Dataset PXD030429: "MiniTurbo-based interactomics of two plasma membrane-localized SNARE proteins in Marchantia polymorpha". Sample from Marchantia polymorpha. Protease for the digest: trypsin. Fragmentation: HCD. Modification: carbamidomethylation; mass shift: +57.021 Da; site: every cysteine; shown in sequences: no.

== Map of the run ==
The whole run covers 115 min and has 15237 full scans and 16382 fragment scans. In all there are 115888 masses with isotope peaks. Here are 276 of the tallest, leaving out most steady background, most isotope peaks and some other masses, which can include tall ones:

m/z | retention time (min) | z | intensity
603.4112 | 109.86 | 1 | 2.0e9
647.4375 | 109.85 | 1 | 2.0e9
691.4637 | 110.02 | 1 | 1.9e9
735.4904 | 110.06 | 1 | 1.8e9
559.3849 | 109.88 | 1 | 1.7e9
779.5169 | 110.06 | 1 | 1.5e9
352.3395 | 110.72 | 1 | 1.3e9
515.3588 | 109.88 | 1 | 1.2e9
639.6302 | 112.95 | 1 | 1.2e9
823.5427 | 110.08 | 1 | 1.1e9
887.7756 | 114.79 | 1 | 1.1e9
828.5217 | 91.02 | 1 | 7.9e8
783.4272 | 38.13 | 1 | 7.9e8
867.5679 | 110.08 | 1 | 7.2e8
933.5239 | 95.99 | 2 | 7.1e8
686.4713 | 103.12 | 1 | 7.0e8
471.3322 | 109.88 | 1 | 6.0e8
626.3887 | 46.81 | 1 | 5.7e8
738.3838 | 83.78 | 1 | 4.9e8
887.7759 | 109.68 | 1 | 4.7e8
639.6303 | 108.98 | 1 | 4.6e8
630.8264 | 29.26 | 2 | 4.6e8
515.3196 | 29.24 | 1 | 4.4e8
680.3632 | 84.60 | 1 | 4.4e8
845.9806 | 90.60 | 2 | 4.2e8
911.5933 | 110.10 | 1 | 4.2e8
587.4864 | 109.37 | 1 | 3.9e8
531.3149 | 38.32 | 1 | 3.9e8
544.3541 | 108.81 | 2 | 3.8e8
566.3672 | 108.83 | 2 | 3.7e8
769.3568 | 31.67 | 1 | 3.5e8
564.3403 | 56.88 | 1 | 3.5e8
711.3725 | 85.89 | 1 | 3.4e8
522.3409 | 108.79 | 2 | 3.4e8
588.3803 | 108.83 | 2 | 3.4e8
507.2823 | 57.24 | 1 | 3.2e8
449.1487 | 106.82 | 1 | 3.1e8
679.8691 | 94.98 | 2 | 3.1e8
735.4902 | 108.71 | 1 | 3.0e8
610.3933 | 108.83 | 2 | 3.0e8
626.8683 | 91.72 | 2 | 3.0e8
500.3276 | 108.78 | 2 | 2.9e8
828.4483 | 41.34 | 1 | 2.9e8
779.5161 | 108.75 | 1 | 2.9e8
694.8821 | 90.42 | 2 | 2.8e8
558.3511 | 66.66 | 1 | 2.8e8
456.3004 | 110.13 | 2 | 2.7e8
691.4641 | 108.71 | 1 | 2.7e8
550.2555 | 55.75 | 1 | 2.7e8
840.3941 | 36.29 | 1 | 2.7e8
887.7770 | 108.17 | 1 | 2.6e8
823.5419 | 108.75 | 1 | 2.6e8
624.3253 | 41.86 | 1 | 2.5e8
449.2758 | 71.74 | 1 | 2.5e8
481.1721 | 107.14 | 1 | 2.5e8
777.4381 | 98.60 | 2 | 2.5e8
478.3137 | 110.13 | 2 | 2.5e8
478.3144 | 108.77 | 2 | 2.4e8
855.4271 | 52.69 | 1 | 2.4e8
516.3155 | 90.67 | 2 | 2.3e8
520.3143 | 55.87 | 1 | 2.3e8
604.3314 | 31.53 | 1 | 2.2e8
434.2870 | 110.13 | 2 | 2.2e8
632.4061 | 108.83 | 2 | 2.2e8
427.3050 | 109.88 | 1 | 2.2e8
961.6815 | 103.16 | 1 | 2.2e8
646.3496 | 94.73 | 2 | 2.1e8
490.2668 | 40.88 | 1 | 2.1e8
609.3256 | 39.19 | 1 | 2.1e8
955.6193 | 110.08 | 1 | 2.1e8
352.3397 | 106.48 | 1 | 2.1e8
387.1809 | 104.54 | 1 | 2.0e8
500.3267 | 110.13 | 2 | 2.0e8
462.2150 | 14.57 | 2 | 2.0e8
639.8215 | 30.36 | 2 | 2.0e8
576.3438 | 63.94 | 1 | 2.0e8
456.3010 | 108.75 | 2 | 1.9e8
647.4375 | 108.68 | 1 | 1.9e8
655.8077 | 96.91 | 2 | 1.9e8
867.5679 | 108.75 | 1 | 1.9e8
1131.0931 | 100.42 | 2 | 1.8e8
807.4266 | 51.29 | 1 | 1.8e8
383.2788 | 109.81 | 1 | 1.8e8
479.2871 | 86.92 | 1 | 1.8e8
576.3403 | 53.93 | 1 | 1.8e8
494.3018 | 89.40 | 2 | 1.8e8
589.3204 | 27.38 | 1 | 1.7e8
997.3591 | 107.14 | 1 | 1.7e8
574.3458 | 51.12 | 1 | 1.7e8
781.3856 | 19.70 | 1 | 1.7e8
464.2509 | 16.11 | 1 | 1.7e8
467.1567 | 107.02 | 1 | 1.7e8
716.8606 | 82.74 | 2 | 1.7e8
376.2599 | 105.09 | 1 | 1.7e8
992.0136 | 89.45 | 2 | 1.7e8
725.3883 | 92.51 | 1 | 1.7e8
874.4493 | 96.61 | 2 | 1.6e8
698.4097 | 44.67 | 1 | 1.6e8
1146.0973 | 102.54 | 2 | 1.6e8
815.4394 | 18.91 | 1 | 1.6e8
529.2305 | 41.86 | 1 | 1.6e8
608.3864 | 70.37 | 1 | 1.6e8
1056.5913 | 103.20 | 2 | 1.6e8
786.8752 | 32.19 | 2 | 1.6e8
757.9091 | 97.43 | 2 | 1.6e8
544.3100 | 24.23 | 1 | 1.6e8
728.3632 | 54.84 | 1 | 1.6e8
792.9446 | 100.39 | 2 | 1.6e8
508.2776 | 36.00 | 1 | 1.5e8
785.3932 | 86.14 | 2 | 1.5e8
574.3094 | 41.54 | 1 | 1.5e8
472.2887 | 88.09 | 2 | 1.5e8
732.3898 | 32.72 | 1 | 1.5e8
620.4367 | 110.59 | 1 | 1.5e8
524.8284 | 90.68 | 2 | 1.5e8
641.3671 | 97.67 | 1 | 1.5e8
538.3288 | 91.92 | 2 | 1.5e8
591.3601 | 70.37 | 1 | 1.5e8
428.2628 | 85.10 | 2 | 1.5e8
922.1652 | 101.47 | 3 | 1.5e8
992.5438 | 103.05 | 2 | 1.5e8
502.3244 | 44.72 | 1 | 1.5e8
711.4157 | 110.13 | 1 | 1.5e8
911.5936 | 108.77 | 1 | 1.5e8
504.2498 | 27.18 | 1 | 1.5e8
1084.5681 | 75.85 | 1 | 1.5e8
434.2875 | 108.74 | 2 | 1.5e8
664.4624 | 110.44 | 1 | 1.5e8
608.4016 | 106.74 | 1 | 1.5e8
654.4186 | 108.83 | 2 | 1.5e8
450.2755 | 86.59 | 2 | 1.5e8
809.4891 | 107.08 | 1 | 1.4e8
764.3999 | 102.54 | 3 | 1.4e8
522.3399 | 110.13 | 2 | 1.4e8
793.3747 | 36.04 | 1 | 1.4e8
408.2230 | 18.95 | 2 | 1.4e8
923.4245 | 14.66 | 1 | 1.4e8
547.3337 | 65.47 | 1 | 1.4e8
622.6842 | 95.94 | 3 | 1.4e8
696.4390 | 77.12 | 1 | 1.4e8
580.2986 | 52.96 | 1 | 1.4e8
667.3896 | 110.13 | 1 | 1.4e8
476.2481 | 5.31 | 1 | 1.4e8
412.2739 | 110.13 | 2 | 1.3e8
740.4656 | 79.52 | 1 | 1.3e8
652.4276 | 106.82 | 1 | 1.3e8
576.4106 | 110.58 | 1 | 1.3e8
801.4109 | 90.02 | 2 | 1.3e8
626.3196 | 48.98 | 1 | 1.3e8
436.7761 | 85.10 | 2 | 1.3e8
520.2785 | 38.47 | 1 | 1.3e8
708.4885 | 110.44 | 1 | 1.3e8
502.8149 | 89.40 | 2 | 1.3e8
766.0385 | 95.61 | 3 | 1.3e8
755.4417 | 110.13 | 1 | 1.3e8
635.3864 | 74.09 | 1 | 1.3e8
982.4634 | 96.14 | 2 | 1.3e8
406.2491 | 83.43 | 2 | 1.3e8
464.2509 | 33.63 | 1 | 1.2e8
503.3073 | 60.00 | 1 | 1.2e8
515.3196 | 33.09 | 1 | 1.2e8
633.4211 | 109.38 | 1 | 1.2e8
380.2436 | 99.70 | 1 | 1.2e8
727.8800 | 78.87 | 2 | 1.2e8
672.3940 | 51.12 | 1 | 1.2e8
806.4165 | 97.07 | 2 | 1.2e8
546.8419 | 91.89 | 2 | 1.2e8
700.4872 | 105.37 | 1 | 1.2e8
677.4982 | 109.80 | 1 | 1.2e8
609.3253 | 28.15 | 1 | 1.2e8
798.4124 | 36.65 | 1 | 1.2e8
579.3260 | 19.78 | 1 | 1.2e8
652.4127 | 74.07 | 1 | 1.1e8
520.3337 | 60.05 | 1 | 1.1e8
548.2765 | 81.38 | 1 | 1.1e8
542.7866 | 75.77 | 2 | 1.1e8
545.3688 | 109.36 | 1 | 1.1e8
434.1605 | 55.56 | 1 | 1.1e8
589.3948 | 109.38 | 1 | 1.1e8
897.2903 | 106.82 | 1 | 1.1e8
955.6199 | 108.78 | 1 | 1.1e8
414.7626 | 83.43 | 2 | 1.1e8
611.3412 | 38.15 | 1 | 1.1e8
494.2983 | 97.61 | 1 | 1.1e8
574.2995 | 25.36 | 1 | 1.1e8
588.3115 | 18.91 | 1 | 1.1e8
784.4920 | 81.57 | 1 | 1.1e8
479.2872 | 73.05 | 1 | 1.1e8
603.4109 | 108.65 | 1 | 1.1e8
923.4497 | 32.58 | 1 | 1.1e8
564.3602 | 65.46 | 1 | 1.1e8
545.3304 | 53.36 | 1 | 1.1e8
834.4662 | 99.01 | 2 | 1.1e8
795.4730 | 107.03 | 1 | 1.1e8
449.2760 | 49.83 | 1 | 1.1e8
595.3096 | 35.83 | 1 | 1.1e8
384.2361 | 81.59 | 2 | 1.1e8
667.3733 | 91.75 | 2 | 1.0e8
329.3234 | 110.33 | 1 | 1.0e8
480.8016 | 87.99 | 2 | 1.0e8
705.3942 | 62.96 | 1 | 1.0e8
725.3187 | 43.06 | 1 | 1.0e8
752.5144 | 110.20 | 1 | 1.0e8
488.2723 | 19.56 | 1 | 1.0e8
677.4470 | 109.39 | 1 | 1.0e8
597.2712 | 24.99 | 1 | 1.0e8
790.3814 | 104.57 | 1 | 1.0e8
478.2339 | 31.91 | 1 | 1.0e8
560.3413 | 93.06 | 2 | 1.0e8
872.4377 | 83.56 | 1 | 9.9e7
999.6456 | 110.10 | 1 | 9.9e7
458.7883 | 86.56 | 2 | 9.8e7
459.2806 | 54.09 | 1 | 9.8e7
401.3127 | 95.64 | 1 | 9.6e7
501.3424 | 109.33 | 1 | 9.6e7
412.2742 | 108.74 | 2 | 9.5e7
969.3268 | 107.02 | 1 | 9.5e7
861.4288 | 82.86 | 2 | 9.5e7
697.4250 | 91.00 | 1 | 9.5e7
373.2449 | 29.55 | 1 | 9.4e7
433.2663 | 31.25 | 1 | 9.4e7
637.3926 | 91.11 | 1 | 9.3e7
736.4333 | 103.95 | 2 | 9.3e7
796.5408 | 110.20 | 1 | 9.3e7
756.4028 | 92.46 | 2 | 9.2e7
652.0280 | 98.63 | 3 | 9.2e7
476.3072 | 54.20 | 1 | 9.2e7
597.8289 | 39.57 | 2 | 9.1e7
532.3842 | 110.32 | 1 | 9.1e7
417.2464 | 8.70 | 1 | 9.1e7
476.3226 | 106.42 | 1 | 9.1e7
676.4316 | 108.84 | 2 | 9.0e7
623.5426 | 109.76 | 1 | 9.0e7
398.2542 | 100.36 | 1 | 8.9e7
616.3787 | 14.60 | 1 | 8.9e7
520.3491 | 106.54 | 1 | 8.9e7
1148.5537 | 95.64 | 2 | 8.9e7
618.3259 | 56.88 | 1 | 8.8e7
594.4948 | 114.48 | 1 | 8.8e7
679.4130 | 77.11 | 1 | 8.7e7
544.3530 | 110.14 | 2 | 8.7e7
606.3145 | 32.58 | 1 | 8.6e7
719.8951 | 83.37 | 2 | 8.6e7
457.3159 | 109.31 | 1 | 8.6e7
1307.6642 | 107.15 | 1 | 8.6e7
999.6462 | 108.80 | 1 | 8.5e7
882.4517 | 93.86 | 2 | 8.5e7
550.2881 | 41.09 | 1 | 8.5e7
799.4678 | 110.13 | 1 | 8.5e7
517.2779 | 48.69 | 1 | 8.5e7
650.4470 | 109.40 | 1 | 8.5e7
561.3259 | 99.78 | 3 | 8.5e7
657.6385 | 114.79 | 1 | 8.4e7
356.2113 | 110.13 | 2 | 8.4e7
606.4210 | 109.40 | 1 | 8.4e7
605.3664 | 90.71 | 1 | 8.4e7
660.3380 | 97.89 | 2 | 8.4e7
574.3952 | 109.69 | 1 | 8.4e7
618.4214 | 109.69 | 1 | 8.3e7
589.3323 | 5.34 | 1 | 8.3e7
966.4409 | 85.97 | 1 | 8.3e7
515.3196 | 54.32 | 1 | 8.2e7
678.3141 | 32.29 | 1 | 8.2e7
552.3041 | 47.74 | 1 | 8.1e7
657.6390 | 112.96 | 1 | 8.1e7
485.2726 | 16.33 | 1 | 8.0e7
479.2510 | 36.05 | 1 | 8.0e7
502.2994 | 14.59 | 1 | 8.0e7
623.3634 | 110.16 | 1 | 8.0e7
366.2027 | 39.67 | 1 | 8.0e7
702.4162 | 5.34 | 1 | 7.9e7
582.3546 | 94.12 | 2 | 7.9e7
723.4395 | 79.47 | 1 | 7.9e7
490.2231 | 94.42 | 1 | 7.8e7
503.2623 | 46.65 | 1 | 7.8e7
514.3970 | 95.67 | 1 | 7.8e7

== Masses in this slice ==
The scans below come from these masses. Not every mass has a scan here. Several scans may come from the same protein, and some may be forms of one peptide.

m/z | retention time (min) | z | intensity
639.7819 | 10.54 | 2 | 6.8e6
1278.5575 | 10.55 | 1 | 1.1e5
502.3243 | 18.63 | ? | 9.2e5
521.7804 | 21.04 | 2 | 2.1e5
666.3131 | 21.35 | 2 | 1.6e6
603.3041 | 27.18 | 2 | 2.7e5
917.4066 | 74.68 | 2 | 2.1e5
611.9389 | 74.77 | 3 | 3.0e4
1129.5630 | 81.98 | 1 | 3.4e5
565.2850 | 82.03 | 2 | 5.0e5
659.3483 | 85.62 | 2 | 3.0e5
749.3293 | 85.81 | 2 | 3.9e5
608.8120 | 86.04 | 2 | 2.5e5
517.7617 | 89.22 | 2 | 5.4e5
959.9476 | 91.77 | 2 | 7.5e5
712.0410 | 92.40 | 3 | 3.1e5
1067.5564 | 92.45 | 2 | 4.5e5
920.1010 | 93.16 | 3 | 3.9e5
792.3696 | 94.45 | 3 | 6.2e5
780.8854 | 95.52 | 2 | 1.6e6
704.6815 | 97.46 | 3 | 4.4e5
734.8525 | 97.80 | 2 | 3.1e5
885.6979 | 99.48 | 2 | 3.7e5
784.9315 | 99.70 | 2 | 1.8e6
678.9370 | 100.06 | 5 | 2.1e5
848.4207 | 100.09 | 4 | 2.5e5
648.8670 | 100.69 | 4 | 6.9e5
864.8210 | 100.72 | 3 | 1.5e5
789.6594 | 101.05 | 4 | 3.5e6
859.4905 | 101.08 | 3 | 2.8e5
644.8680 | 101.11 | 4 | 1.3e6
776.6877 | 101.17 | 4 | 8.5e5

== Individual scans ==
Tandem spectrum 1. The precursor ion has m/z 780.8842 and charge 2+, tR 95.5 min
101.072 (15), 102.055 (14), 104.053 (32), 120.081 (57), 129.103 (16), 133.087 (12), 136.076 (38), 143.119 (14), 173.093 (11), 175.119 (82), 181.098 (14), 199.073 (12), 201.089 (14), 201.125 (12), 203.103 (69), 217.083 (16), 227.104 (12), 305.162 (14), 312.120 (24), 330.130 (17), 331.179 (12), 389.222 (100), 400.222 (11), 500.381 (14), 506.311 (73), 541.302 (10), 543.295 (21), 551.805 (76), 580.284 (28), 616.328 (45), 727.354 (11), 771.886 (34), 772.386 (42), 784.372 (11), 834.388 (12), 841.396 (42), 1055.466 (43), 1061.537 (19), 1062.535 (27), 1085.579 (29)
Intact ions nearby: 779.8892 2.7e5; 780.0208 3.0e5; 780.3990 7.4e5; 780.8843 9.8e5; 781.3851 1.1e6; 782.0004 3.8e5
Interpreted peaks:
- imm(E), 102.055
- imm(F), 120.081
- a2, 173.093
- y1, 175.119
- SE-H2O internal, 199.073
- b2, 201.089
- SE internal, 217.083
- EP internal, 227.104
- y2-NH3, 305.162
- b3-H2O, 312.120
- b3, 330.130
- y6++, 389.222
- y4, 506.311
- y9-NH3++, 543.295
- y9++, 551.805
- y10++, 616.328
- precursor-H2O++, 771.886
- precursor-H2O++ iso1, 772.386
- b9, 1055.466
- y9-NH3, 1085.579
What it could be:
1. [+42.0106]-ASEEPLDRDALFR: 0.99

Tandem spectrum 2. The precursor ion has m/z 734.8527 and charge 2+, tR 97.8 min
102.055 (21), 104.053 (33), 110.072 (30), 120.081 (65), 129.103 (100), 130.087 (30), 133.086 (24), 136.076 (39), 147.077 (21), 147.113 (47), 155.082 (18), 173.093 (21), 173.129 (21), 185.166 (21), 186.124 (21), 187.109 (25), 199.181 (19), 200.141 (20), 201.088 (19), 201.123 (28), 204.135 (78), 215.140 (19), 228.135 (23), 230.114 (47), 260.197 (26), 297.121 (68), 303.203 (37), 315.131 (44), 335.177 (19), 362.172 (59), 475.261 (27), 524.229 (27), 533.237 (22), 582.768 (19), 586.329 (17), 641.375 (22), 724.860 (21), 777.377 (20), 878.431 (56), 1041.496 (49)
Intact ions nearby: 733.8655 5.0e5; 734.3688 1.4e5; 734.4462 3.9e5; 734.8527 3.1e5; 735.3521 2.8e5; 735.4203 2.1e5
Interpreted peaks:
- a1, 102.055
- imm(M), 104.053
- y1-H2O, 129.103
- y1-NH3, 130.087
- imm(Y), 136.076
- y1, 147.113
- a2, 173.093
- b2, 201.088
- b3-H2O, 297.121
- b3, 315.131
- y3, 335.177
- y7, 777.377
- y8, 878.431
- y9, 1041.496
What it could be:
1. EANLYTEIAEGMK: 0.98

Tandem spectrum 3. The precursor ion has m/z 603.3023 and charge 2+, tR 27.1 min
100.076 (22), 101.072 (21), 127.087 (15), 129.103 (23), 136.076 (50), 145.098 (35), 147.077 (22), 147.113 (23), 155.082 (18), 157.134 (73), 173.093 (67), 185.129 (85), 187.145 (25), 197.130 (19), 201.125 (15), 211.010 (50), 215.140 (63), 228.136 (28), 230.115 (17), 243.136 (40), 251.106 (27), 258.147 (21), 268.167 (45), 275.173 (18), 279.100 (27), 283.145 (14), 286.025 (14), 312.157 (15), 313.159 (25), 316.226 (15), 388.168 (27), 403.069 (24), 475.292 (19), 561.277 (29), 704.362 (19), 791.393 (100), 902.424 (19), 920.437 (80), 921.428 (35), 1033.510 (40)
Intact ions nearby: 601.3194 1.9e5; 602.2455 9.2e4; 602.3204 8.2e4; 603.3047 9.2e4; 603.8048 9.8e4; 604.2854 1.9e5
Interpreted peaks:
- imm(Q), 101.072
- y1-H2O, 129.103
- a2, 145.098
- y1, 147.113
- b2-H2O, 155.082
- b2, 173.093
- y2-NH3, 258.147
- b3-H2O, 268.167
- y2, 275.173
- y4, 475.292
- y6, 704.362
- y7, 791.393
- y8-H2O, 902.424
- y8, 920.437
What it could be:
1. ATLESNDSLQK: 0.99

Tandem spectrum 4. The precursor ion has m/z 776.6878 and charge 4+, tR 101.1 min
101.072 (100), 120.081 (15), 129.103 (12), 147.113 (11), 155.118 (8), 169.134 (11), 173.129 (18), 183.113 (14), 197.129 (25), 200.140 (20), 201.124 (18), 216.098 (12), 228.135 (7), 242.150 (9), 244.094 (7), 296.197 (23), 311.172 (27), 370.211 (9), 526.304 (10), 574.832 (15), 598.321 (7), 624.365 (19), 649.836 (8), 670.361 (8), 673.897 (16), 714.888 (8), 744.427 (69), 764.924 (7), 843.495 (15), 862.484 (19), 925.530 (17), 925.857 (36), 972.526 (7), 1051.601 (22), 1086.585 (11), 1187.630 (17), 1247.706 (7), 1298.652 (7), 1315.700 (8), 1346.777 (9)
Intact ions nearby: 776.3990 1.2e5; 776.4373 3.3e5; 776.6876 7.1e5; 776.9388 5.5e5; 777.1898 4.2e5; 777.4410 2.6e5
Interpreted peaks:
- imm(Q), 101.072
- y1-H2O, 129.103
- y1, 147.113
- a2, 173.129
- b2-H2O, 183.113
- b2, 201.124
- PVV internal, 296.197
- b3-H2O, 311.172
- PSGK internal, 370.211
- PSGKVE internal, 598.321
- y12-NH3++, 649.836
- y13++, 714.888
- y7, 744.427
- y8, 843.495
- y16++, 862.484
- y25+++, 925.530
- y25+++ iso1, 925.857
- y10, 1086.585
- y11, 1187.630
- y12-NH3, 1298.652
What it could be:
1. LSQPTLMRPEIIPVVIQTNEVPSGKVEK at M+1: 0.90

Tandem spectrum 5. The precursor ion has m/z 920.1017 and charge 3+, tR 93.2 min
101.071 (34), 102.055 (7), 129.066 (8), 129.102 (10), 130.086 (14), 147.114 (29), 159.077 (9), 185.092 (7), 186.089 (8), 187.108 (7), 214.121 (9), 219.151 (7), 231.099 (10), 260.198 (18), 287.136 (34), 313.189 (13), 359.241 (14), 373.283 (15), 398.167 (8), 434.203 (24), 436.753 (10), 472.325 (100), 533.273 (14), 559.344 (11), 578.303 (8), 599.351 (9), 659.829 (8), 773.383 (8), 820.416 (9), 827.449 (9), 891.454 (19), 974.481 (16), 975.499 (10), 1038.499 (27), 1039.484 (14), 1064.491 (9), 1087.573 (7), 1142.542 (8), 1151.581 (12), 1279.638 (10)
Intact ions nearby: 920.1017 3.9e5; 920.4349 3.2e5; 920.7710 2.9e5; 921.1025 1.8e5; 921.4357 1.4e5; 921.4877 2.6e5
Interpreted peaks:
- imm(Q), 101.071
- imm(E), 102.055
- y1-H2O, 129.102
- y1-NH3, 130.086
- y1, 147.114
- b2, 159.077
- GQ internal, 186.089
- VS internal, 187.108
- TE internal, 231.099
- y2, 260.198
- b3, 287.136
- y3, 373.283
- b4, 434.203
- b5, 533.273
- y5, 559.344
- y7, 820.416
- y8, 891.454
- y9, 1038.499
- b10, 1064.491
- y10, 1151.581
- y11, 1279.638
What it could be:
1. TGQFVSESVEGQTEQIM[+15.9949]ANM[+15.9949]GEILK: 0.99

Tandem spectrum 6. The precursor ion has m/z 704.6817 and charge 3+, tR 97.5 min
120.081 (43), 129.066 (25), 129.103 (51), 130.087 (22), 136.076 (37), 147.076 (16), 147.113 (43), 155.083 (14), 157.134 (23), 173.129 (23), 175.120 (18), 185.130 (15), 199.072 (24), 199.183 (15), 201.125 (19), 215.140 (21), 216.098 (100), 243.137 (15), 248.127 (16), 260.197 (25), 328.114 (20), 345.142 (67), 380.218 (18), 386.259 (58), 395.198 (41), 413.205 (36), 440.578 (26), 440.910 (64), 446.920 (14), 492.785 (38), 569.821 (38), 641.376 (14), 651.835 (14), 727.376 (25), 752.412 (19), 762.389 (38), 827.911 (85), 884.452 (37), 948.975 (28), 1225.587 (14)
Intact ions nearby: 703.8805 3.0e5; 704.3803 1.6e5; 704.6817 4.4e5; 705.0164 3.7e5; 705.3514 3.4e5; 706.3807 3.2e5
Interpreted peaks:
- y1-H2O, 129.103
- y1-NH3, 130.087
- imm(Y), 136.076
- y1, 147.113
- AL-CO internal, 157.134
- IS-CO internal, 173.129
- AL internal, 185.130
- b2-NH3, 199.072
- IS internal, 201.125
- EI-CO internal, 215.140
- b2, 216.098
- EI internal, 243.137
- y2, 260.197
- b3-NH3, 328.114
- b3, 345.142
- y13++, 762.389
- y14++, 827.911
- y15++, 884.452
- y16++, 948.975
What it could be:
1. TNEIMATQISERDEYALK: 0.90

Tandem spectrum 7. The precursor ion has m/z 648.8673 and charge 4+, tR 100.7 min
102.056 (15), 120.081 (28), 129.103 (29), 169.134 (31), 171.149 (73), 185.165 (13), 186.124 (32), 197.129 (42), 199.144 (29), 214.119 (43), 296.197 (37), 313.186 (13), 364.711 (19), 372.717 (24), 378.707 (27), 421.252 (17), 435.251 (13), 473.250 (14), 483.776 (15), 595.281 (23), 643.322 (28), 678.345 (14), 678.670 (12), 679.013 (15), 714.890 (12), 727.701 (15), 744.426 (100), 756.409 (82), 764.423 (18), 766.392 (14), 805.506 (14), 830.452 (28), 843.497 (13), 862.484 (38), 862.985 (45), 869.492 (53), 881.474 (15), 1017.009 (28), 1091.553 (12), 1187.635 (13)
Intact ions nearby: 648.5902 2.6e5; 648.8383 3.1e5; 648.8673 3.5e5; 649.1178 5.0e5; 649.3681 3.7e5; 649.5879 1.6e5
Interpreted peaks:
- imm(E), 102.056
- y1-H2O, 129.103
- b2-CH4SO, 197.129
- PVV internal, 296.197
- y7++, 372.717
- b6++, 378.707
- b7++, 435.251
- b8++, 483.776
- b5, 643.322
- y13++, 714.890
- y7, 744.426
- b6, 756.409
- y14++, 764.423
- y8, 843.497
- y16++, 862.484
- y16++ iso1, 862.985
- b7, 869.492
- y11, 1187.635
What it could be:
1. LM[+15.9949]RPEIIPVVIQTNEVPSGKVEK: 0.90

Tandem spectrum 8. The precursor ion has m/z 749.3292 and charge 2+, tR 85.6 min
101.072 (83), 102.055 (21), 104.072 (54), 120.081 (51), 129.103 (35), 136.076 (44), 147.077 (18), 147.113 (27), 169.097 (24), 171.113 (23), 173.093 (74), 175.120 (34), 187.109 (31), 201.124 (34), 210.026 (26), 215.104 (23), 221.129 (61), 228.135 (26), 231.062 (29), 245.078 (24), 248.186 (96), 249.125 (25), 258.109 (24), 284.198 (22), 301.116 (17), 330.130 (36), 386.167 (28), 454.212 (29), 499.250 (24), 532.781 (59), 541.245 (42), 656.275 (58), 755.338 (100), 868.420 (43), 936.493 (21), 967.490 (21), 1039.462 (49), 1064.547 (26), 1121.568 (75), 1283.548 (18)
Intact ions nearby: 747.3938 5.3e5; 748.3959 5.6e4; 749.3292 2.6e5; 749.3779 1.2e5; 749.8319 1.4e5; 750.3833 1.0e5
Interpreted peaks:
- imm(E), 102.055
- imm(F), 120.081
- y1-H2O, 129.103
- y1, 147.113
- a2, 187.109
- b2, 215.104
- EGN internal, 301.116
- b3, 330.130
- y3, 454.212
- y4, 541.245
- y5, 656.275
- y6, 755.338
- y7, 868.420
- y11, 1283.548
What it could be:
1. VDDEGNIVDSCFK: 0.99

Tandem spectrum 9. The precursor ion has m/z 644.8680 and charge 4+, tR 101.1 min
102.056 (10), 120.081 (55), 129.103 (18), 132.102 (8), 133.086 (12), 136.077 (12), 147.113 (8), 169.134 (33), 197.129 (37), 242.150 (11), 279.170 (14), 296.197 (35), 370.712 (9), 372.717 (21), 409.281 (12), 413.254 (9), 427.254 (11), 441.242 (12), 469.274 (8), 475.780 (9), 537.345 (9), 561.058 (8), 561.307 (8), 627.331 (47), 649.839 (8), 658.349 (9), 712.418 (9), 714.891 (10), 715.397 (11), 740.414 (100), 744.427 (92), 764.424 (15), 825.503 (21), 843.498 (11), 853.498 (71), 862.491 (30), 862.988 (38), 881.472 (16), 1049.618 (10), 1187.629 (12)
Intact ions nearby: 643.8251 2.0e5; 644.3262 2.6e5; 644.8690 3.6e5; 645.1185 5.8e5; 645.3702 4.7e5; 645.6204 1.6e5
Against scan 7, this peptide measures about 16.00 Da lighter. Recurring here: scan 7's y7, y7++, y8, y11, y13++, y14++ and y16++. Moved by the same mass, divided by the ion's charge: scan 7's b5 to 627.331, b6 to 740.414, b6++ to 370.712, b7 to 853.498, b7++ to 427.254.
Interpreted peaks:
- imm(E), 102.056
- y1-H2O, 129.103
- y1, 147.113
- PV-CO internal, 169.134
- PV internal, 197.129
- IQ internal, 242.150
- PVV internal, 296.197
- b6++, 370.712
- y7++, 372.717
- IPVV internal, 409.281
- b7++, 427.254
- b8++, 475.780
- PVVIQ internal, 537.345
- b5, 627.331
- y12-NH3++, 649.839
- y12++, 658.349
- a6, 712.418
- y13++, 714.891
- y13++ iso1, 715.397
- b6, 740.414
- y7, 744.427
- y14++, 764.424
- a7, 825.503
- y8, 843.498
- b7, 853.498
- y16++, 862.491
- y16++ iso1, 862.988
- b9, 1049.618
- y11, 1187.629
What it could be:
1. LMRPEIIPVVIQTNEVPSGKVEK: 0.99

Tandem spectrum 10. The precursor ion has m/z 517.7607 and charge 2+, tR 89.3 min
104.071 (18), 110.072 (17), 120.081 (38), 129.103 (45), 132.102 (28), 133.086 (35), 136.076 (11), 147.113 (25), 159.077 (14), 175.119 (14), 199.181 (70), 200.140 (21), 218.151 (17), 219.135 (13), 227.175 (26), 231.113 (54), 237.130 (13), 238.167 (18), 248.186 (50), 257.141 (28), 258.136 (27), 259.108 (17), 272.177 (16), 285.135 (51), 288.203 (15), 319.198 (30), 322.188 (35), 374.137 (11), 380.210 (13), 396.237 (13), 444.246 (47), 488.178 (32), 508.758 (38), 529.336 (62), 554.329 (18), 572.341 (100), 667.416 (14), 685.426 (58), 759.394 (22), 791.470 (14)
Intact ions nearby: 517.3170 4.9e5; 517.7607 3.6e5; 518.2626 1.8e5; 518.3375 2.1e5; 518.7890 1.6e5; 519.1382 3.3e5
Interpreted peaks:
- imm(F), 120.081
- y1-H2O, 129.103
- y1, 147.113
- y2-H2O, 200.140
- y2, 218.151
- b2-NH3, 259.108
- y3, 319.198
- b3-NH3, 374.137
- b4-H2O, 488.178
- precursor-H2O++, 508.758
- y5, 529.336
- y7, 759.394
What it could be:
1. QFDDPLTAK: 0.95

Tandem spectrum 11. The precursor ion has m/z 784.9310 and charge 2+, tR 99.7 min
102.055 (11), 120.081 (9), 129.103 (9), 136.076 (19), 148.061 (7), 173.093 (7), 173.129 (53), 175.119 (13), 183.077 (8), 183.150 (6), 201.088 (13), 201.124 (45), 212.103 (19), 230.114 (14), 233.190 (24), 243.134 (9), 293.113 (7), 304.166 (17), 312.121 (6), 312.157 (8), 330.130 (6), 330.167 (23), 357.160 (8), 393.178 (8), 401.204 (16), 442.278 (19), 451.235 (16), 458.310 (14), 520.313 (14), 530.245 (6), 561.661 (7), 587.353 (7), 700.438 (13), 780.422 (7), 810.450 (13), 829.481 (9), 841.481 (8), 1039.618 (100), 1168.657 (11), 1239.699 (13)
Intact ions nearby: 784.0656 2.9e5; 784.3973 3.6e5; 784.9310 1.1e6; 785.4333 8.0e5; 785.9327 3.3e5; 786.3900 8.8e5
Interpreted peaks:
- imm(E), 102.055
- EA-CO internal, 173.093
- a2, 173.129
- y1, 175.119
- EA-H2O internal, 183.077
- EA internal, 201.088
- b2, 201.124
- LE internal, 243.134
- EAE-H2O internal, 312.121
- b3-H2O, 312.157
- EAE internal, 330.130
- b3, 330.167
- b4, 401.204
- y4, 458.310
- y9++, 520.313
- b5, 530.245
- y5, 587.353
- y6, 700.438
- y7, 829.481
- y9, 1039.618
- y10, 1168.657
- y11, 1239.699
What it could be:
1. SLEAEPLELEGLIR: 0.99

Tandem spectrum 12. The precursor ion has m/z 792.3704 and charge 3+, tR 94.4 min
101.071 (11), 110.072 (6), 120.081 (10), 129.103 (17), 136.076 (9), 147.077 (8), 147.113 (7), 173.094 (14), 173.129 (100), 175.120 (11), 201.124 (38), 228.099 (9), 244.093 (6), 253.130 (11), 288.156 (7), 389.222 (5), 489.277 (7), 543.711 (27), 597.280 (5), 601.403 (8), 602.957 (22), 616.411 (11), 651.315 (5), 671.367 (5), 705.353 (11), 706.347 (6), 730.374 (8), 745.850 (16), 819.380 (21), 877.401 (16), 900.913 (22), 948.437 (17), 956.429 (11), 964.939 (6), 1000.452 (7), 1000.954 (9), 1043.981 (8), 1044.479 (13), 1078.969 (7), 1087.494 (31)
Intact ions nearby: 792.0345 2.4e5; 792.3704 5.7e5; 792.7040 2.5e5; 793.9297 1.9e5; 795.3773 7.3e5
Interpreted peaks:
- imm(Q), 101.071
- imm(F), 120.081
- imm(Y), 136.076
- a2, 173.129
- y1, 175.120
- b2, 201.124
- DQ internal, 244.093
- b3, 288.156
- y4, 489.277
- y12-NH3++, 651.315
- y6, 705.353
- y14++, 745.850
- y15++, 819.380
- y8, 877.401
- y16++, 900.913
- y9, 948.437
- y17-NH3++, 956.429
- y17++, 964.939
- y18++, 1000.452
- y18++ iso1, 1000.954
- y19++, 1043.981
- y19++ iso1, 1044.479
- y20-NH3++, 1078.969
- y20++, 1087.494
What it could be:
1. SISSAQYFGDQNKAGDSESQVR at M+1: 0.99

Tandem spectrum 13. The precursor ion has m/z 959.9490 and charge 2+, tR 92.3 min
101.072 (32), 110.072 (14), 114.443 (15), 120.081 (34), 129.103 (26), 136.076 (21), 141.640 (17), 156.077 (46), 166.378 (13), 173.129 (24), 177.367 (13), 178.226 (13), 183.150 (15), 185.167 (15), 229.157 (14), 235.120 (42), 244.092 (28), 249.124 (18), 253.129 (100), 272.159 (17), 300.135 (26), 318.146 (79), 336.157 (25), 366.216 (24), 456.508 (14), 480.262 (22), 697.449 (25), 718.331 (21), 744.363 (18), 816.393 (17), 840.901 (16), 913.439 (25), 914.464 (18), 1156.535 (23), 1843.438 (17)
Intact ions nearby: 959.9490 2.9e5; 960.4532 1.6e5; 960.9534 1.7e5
Interpreted peaks:
- imm(Q), 101.072
- imm(H), 110.072
- imm(F), 120.081
- y1, 156.077
- y2-H2O, 235.120
- QD internal, 244.092
- b2, 249.124
- y2, 253.129
- b3-H2O, 318.146
- b3, 336.157
- y3, 366.216
- y4, 480.262
- y8, 913.439
- y10, 1156.535
What it could be:
1. FTSIQDANEGTQFNLPH: 0.99

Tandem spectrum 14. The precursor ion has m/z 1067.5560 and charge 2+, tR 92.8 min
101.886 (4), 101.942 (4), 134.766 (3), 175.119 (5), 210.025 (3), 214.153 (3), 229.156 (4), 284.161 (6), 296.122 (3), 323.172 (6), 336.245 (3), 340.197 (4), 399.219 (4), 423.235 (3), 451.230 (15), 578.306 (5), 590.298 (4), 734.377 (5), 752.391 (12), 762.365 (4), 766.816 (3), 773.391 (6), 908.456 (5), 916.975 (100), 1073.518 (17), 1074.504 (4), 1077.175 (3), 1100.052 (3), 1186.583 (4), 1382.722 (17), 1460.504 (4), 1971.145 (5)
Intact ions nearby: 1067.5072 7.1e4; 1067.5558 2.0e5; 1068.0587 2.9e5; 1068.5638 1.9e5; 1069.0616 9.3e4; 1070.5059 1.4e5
Interpreted peaks:
- y1, 175.119
- b3-H2O, 284.161
- PPQ internal, 323.172
- b4, 399.219
- PPQQ internal, 451.230
- b7-H2O, 734.377
- b7, 752.391
- y6, 762.365
- y16-NH3++, 908.456
- y16++, 916.975
- y9, 1073.518
- y10, 1186.583
- y12, 1382.722
What it could be:
1. TSLPPQQPVLPVDEESLER: 0.90

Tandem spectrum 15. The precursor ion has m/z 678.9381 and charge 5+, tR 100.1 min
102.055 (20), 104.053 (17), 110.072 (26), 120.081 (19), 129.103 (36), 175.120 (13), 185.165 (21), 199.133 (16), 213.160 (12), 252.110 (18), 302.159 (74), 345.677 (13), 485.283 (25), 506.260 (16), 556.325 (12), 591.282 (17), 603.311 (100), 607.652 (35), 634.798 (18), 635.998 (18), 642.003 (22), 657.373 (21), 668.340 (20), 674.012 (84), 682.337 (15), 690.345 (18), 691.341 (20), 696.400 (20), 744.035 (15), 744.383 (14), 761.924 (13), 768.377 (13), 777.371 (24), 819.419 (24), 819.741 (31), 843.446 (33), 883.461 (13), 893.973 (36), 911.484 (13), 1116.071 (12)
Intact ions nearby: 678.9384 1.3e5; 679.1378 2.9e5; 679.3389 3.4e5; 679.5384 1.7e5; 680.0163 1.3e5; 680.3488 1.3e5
Interpreted peaks:
- imm(E), 102.055
- imm(M), 104.053
- imm(H), 110.072
- y5++, 302.159
- y6++, 345.677
- y4, 506.260
- y5, 603.311
- y6, 690.345
- b13++, 696.400
- b20+++, 744.035
- b14++, 761.924
- y7, 777.371
- b22+++, 819.419
- b16++, 883.461
What it could be:
1. KPSIVEKPQLAEAMNEPTHEPETGSSPTRTE: 0.90

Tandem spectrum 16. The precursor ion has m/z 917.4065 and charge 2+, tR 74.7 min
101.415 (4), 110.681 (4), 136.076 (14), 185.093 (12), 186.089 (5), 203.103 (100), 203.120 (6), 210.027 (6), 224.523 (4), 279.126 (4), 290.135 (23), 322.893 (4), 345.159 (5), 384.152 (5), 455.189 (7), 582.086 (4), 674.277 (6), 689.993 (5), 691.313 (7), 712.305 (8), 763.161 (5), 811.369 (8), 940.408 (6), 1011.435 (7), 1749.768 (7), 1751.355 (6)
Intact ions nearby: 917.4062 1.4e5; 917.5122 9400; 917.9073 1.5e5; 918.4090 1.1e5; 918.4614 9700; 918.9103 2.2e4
Interpreted peaks:
- imm(Y), 136.076
- y2-H2O, 185.093
- GQ internal, 186.089
- y2, 203.103
- y3, 290.135
- PNGD internal, 384.152
- b5, 455.189
- b7, 712.305
- b8, 811.369
- b9, 940.408
What it could be:
1. APNGDAWVEAGGQQYSPS: 0.90

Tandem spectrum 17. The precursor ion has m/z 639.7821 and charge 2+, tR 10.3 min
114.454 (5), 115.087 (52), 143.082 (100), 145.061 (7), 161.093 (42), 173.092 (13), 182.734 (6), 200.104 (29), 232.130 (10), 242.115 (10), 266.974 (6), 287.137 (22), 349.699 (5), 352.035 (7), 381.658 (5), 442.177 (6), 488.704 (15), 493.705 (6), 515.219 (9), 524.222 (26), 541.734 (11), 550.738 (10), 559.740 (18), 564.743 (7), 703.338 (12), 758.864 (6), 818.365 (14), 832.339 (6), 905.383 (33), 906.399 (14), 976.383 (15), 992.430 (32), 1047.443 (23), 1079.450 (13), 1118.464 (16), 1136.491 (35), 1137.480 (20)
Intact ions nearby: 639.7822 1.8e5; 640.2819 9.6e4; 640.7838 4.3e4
Interpreted peaks:
- a2, 115.087
- b2, 143.082
- GS internal, 145.061
- y2, 161.093
- b3, 200.104
- y3, 232.130
- b4, 287.137
- b11-H2O++, 515.219
- b11++, 524.222
- b12-H2O++, 550.738
- b12++, 559.740
- y7, 703.338
- y8, 818.365
- y9, 905.383
- y10, 992.430
- b11, 1047.443
- y11, 1079.450
- b12, 1118.464
- y12, 1136.491
What it could be:
1. AAGSSSDDRAEAAA: 0.98

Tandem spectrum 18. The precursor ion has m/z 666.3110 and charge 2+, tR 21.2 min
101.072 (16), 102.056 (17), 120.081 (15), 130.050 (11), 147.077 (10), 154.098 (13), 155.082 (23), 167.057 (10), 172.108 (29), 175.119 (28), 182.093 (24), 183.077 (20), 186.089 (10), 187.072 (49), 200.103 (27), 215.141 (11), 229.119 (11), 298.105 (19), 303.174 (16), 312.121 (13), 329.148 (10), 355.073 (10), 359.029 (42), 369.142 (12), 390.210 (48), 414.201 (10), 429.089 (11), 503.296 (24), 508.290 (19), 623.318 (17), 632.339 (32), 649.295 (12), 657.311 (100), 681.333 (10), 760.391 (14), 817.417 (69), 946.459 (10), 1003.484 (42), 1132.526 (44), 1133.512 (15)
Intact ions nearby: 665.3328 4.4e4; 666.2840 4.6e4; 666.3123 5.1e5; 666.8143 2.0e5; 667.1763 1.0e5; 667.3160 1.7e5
Interpreted peaks:
- a1, 101.072
- imm(E), 102.056
- a2, 172.108
- y1, 175.119
- b2-H2O, 182.093
- b2-NH3, 183.077
- GQ internal, 186.089
- EG internal, 187.072
- b2, 200.103
- y2, 303.174
- b3-NH3, 312.121
- b3, 329.148
- b4-NH3, 369.142
- y3, 390.210
- y4, 503.296
- y5, 632.339
- precursor-H2O++, 657.311
- y6, 760.391
- y7, 817.417
- y8, 946.459
- y9, 1003.484
- y10, 1132.526
What it could be:
1. QAEGEGQELSQR: 0.99

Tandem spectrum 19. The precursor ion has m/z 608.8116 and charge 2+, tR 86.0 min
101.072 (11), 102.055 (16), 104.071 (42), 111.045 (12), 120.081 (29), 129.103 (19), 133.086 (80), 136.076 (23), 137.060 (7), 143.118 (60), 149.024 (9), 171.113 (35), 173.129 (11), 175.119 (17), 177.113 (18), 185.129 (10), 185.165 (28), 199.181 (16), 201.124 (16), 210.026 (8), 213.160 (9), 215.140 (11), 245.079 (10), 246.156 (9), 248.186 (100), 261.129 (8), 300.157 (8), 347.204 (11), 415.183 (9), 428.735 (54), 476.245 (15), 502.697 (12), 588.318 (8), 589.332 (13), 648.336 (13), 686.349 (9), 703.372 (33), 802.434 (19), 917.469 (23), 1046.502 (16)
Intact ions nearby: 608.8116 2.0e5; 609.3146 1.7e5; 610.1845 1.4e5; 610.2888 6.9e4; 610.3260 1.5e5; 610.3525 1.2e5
Interpreted peaks:
- imm(E), 102.055
- a2, 143.118
- b2, 171.113
- y1, 175.119
- y2, 246.156
- b3, 300.157
- y3, 347.204
- b4, 415.183
- y4, 476.245
- y5, 589.332
- y6-NH3, 686.349
- y6, 703.372
- y7, 802.434
- y8, 917.469
- y9, 1046.502
What it could be:
1. GLEDVNLETAR: 0.99

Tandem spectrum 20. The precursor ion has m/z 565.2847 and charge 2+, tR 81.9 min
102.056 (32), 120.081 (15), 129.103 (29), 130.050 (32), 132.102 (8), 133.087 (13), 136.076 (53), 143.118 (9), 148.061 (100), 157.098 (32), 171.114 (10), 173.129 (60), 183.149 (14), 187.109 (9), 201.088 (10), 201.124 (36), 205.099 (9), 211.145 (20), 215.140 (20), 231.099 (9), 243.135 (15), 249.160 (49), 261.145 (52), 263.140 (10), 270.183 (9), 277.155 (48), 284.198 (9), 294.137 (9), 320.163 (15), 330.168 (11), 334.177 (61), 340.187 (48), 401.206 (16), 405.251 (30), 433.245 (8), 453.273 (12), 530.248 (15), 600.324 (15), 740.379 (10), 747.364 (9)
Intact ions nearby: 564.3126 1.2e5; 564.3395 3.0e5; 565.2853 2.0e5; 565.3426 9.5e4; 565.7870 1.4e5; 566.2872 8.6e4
Compared with scan 11, this peptide measures about 439.29 Da lighter. The peaks in common include that scan's b2, b3, b4 and b5. Moved by the same mass: that scan's y5 to 148.061 (y1 here), y6 to 261.145 (y2 here), y9 to 600.324 (y5 here).
Interpreted peaks:
- imm(E), 102.056
- y1-H2O, 130.050
- y1, 148.061
- a2, 173.129
- b2, 201.124
- y2-H2O, 243.135
- y2, 261.145
- b3, 330.168
- EPL internal, 340.187
- b4, 401.206
- PLEL internal, 453.273
- b5, 530.248
- y5, 600.324
- b7, 740.379
What it could be:
1. SLEAEPLELE: 0.99

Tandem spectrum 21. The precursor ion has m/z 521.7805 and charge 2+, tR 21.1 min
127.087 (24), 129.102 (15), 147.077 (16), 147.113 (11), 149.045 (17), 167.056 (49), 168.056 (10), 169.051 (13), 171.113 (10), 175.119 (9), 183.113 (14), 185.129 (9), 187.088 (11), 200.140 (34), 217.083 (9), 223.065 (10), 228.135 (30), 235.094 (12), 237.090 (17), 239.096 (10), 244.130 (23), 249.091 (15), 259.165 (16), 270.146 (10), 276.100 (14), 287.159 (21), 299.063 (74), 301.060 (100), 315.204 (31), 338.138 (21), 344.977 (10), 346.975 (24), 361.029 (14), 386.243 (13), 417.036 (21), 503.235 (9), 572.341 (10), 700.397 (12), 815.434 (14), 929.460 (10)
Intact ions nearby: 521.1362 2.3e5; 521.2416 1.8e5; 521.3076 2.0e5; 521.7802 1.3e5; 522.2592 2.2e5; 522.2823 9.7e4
Interpreted peaks:
- y1-H2O, 129.102
- y1, 147.113
- a2, 200.140
- b2, 228.135
- y3, 315.204
- y4, 386.243
- y6, 572.341
- y8, 700.397
- y9, 815.434
- y10, 929.460
What it could be:
1. INDGASVAPAK: 0.99

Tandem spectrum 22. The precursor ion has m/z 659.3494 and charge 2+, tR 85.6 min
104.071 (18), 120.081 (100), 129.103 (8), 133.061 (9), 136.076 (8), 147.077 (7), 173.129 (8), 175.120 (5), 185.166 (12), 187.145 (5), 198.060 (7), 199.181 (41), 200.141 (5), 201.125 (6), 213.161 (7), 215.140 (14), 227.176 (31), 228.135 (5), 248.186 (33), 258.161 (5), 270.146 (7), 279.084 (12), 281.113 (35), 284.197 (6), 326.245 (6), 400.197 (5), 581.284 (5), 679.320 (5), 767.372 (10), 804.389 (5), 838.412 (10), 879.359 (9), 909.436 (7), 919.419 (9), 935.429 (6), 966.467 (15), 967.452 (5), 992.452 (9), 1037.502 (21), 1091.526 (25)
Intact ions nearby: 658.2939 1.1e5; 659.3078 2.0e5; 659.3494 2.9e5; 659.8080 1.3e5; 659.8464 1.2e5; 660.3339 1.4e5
Interpreted peaks:
- y1-H2O, 129.103
- a2, 199.181
- b2, 227.176
- b3, 326.245
- y8, 879.359
- y9, 992.452
- y10, 1091.526
What it could be:
1. IIVLDEDGTQSK: 0.90

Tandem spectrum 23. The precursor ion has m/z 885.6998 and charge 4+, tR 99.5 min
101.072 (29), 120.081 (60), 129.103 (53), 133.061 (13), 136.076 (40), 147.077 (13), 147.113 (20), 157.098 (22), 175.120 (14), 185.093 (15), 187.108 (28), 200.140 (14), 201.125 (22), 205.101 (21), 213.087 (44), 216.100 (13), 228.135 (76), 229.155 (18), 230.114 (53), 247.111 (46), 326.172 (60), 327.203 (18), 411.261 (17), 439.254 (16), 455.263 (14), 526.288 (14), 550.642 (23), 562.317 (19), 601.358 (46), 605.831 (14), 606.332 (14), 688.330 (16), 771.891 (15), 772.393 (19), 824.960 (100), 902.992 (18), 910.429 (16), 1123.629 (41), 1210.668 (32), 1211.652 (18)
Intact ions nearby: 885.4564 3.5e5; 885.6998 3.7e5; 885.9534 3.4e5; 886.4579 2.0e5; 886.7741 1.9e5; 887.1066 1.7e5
Interpreted peaks:
- imm(Q), 101.072
- imm(F), 120.081
- y1-H2O, 129.103
- y1, 147.113
- a2, 200.140
- b2, 228.135
- PDL internal, 326.172
- b3, 327.203
- LISP internal, 411.261
- PDLI internal, 439.254
- b4, 455.263
- PDLIS internal, 526.288
- y10++, 562.317
- y11++, 605.831
- y11++ iso1, 606.332
- y15++, 824.960
- y10, 1123.629
- y11, 1210.668
What it could be:
1. LNVQSNDNNTQTFEQGVPDLISPPVRPPGFEK at M+2: 0.85

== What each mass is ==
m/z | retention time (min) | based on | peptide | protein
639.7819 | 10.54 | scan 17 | AAGSSSDDRAEAAA | Iron-sulfur cluster assembly protein (A0A176W4R6)
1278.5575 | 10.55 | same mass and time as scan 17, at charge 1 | AAGSSSDDRAEAAA | Iron-sulfur cluster assembly protein (A0A176W4R6)
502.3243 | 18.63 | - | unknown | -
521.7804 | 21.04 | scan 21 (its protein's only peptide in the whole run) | INDGASVAPAK | Translation initiation factor eIF2B subunit delta (A0A176W8Z4) (rests on one peptide)
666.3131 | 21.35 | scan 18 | QAEGEGQELSQR | S1 motif domain-containing protein (A0A2R6XCJ2)
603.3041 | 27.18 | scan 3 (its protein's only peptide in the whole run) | ATLESNDSLQK | Serine hydroxymethyltransferase (A0A176WEH5) (rests on one peptide)
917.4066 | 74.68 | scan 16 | APNGDAWVEAGGQQYSPS | Uncharacterized protein (A0A176WF98)
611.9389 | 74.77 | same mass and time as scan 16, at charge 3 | APNGDAWVEAGGQQYSPS | Uncharacterized protein (A0A176WF98)
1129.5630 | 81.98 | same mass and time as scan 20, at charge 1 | SLEAEPLELE | S1 motif domain-containing protein (A0A2R6XCJ2)
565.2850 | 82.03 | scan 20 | SLEAEPLELE | S1 motif domain-containing protein (A0A2R6XCJ2)
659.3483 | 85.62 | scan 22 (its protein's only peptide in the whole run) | IIVLDEDGTQSK | Rhodanese domain-containing protein (A0A176WAV0) (rests on one peptide)
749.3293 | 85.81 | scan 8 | VDDEGNIVDSCFK | Iron-sulfur cluster assembly protein (A0A176W4R6)
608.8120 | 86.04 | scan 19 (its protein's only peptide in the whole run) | GLEDVNLETAR | Transcriptional coactivator Hfi1/Transcriptional adapter 1 (A0AAF6BG38) (rests on one peptide)
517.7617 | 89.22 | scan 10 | QFDDPLTAK | Uncharacterized protein (A0A176WF98)
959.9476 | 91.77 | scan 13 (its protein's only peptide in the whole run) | FTSIQDANEGTQFNLPH | HTH OST-type domain-containing protein (A0A176VIK3) (rests on one peptide)
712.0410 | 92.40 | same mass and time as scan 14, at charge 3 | TSLPPQQPVLPVDEESLER | S1 motif domain-containing protein (A0A2R6XCJ2)
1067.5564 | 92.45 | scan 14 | TSLPPQQPVLPVDEESLER | S1 motif domain-containing protein (A0A2R6XCJ2)
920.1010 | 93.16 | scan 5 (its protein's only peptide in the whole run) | TGQFVSESVEGQTEQIM[+15.9949]ANM[+15.9949]GEILK | Uncharacterized protein (A0A176W1C2) (rests on one peptide)
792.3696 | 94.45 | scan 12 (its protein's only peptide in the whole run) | SISSAQYFGDQNKAGDSESQVR at M+1 | Arf-GAP domain-containing protein (A0A176W7T4) (rests on one peptide)
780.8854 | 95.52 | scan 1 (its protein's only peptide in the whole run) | [+42.0106]-ASEEPLDRDALFR | Arf-GAP domain-containing protein (A0A176W7T4) (rests on one peptide)
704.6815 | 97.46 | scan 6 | TNEIMATQISERDEYALK | Nucleosome assembly protein (A0AAF6BT83)
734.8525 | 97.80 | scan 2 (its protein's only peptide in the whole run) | EANLYTEIAEGMK | Semialdehyde dehydrogenase NAD-binding domain-containing protein (A0A176VYJ3) (rests on one peptide)
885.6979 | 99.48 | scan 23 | LNVQSNDNNTQTFEQGVPDLISPPVRPPGFEK at M+2 | S1 motif domain-containing protein (A0A2R6XCJ2)
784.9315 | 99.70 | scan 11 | SLEAEPLELEGLIR | S1 motif domain-containing protein (A0A2R6XCJ2)
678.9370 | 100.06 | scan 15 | KPSIVEKPQLAEAMNEPTHEPETGSSPTRTE | S1 motif domain-containing protein (A0A2R6XCJ2)
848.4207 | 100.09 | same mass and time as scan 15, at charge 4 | KPSIVEKPQLAEAMNEPTHEPETGSSPTRTE | S1 motif domain-containing protein (A0A2R6XCJ2)
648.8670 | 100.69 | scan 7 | LM[+15.9949]RPEIIPVVIQTNEVPSGKVEK | S1 motif domain-containing protein (A0A2R6XCJ2)
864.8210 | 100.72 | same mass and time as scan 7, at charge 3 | LM[+15.9949]RPEIIPVVIQTNEVPSGKVEK | S1 motif domain-containing protein (A0A2R6XCJ2)
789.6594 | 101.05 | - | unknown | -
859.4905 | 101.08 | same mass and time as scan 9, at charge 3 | LMRPEIIPVVIQTNEVPSGKVEK | S1 motif domain-containing protein (A0A2R6XCJ2)
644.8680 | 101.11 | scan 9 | LMRPEIIPVVIQTNEVPSGKVEK | S1 motif domain-containing protein (A0A2R6XCJ2)
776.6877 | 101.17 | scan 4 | LSQPTLMRPEIIPVVIQTNEVPSGKVEK at M+1 | S1 motif domain-containing protein (A0A2R6XCJ2)

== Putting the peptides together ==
- Scans 1 and 12: 2 peptides of Arf-GAP domain-containing protein (AXG93_2515s1440, A0A176W7T4). These scans cover residues 2-14 and 334-355 of its 452 residues.
- Scans 4, 7, 9, 11, 14, 15, 18, 20 and 23: 8 peptides of S1 motif domain-containing protein (MARPO_0023s0130, A0A2R6XCJ2). These scans cover residues 159-190, 213-226, 355-385, 410-437, 526-544 and 802-813 of its 1011 residues.
- Scans 8 and 17: 2 peptides of Iron-sulfur cluster assembly protein (AXG93_4009s1160, A0A176W4R6). These scans cover residues 72-84 and 153-166 of its 166 residues.
- Scans 10 and 16: 2 peptides of Uncharacterized protein (AXG93_1962s1700, A0A176WF98). These scans cover residues 140-148 and 160-177 of its 690 residues.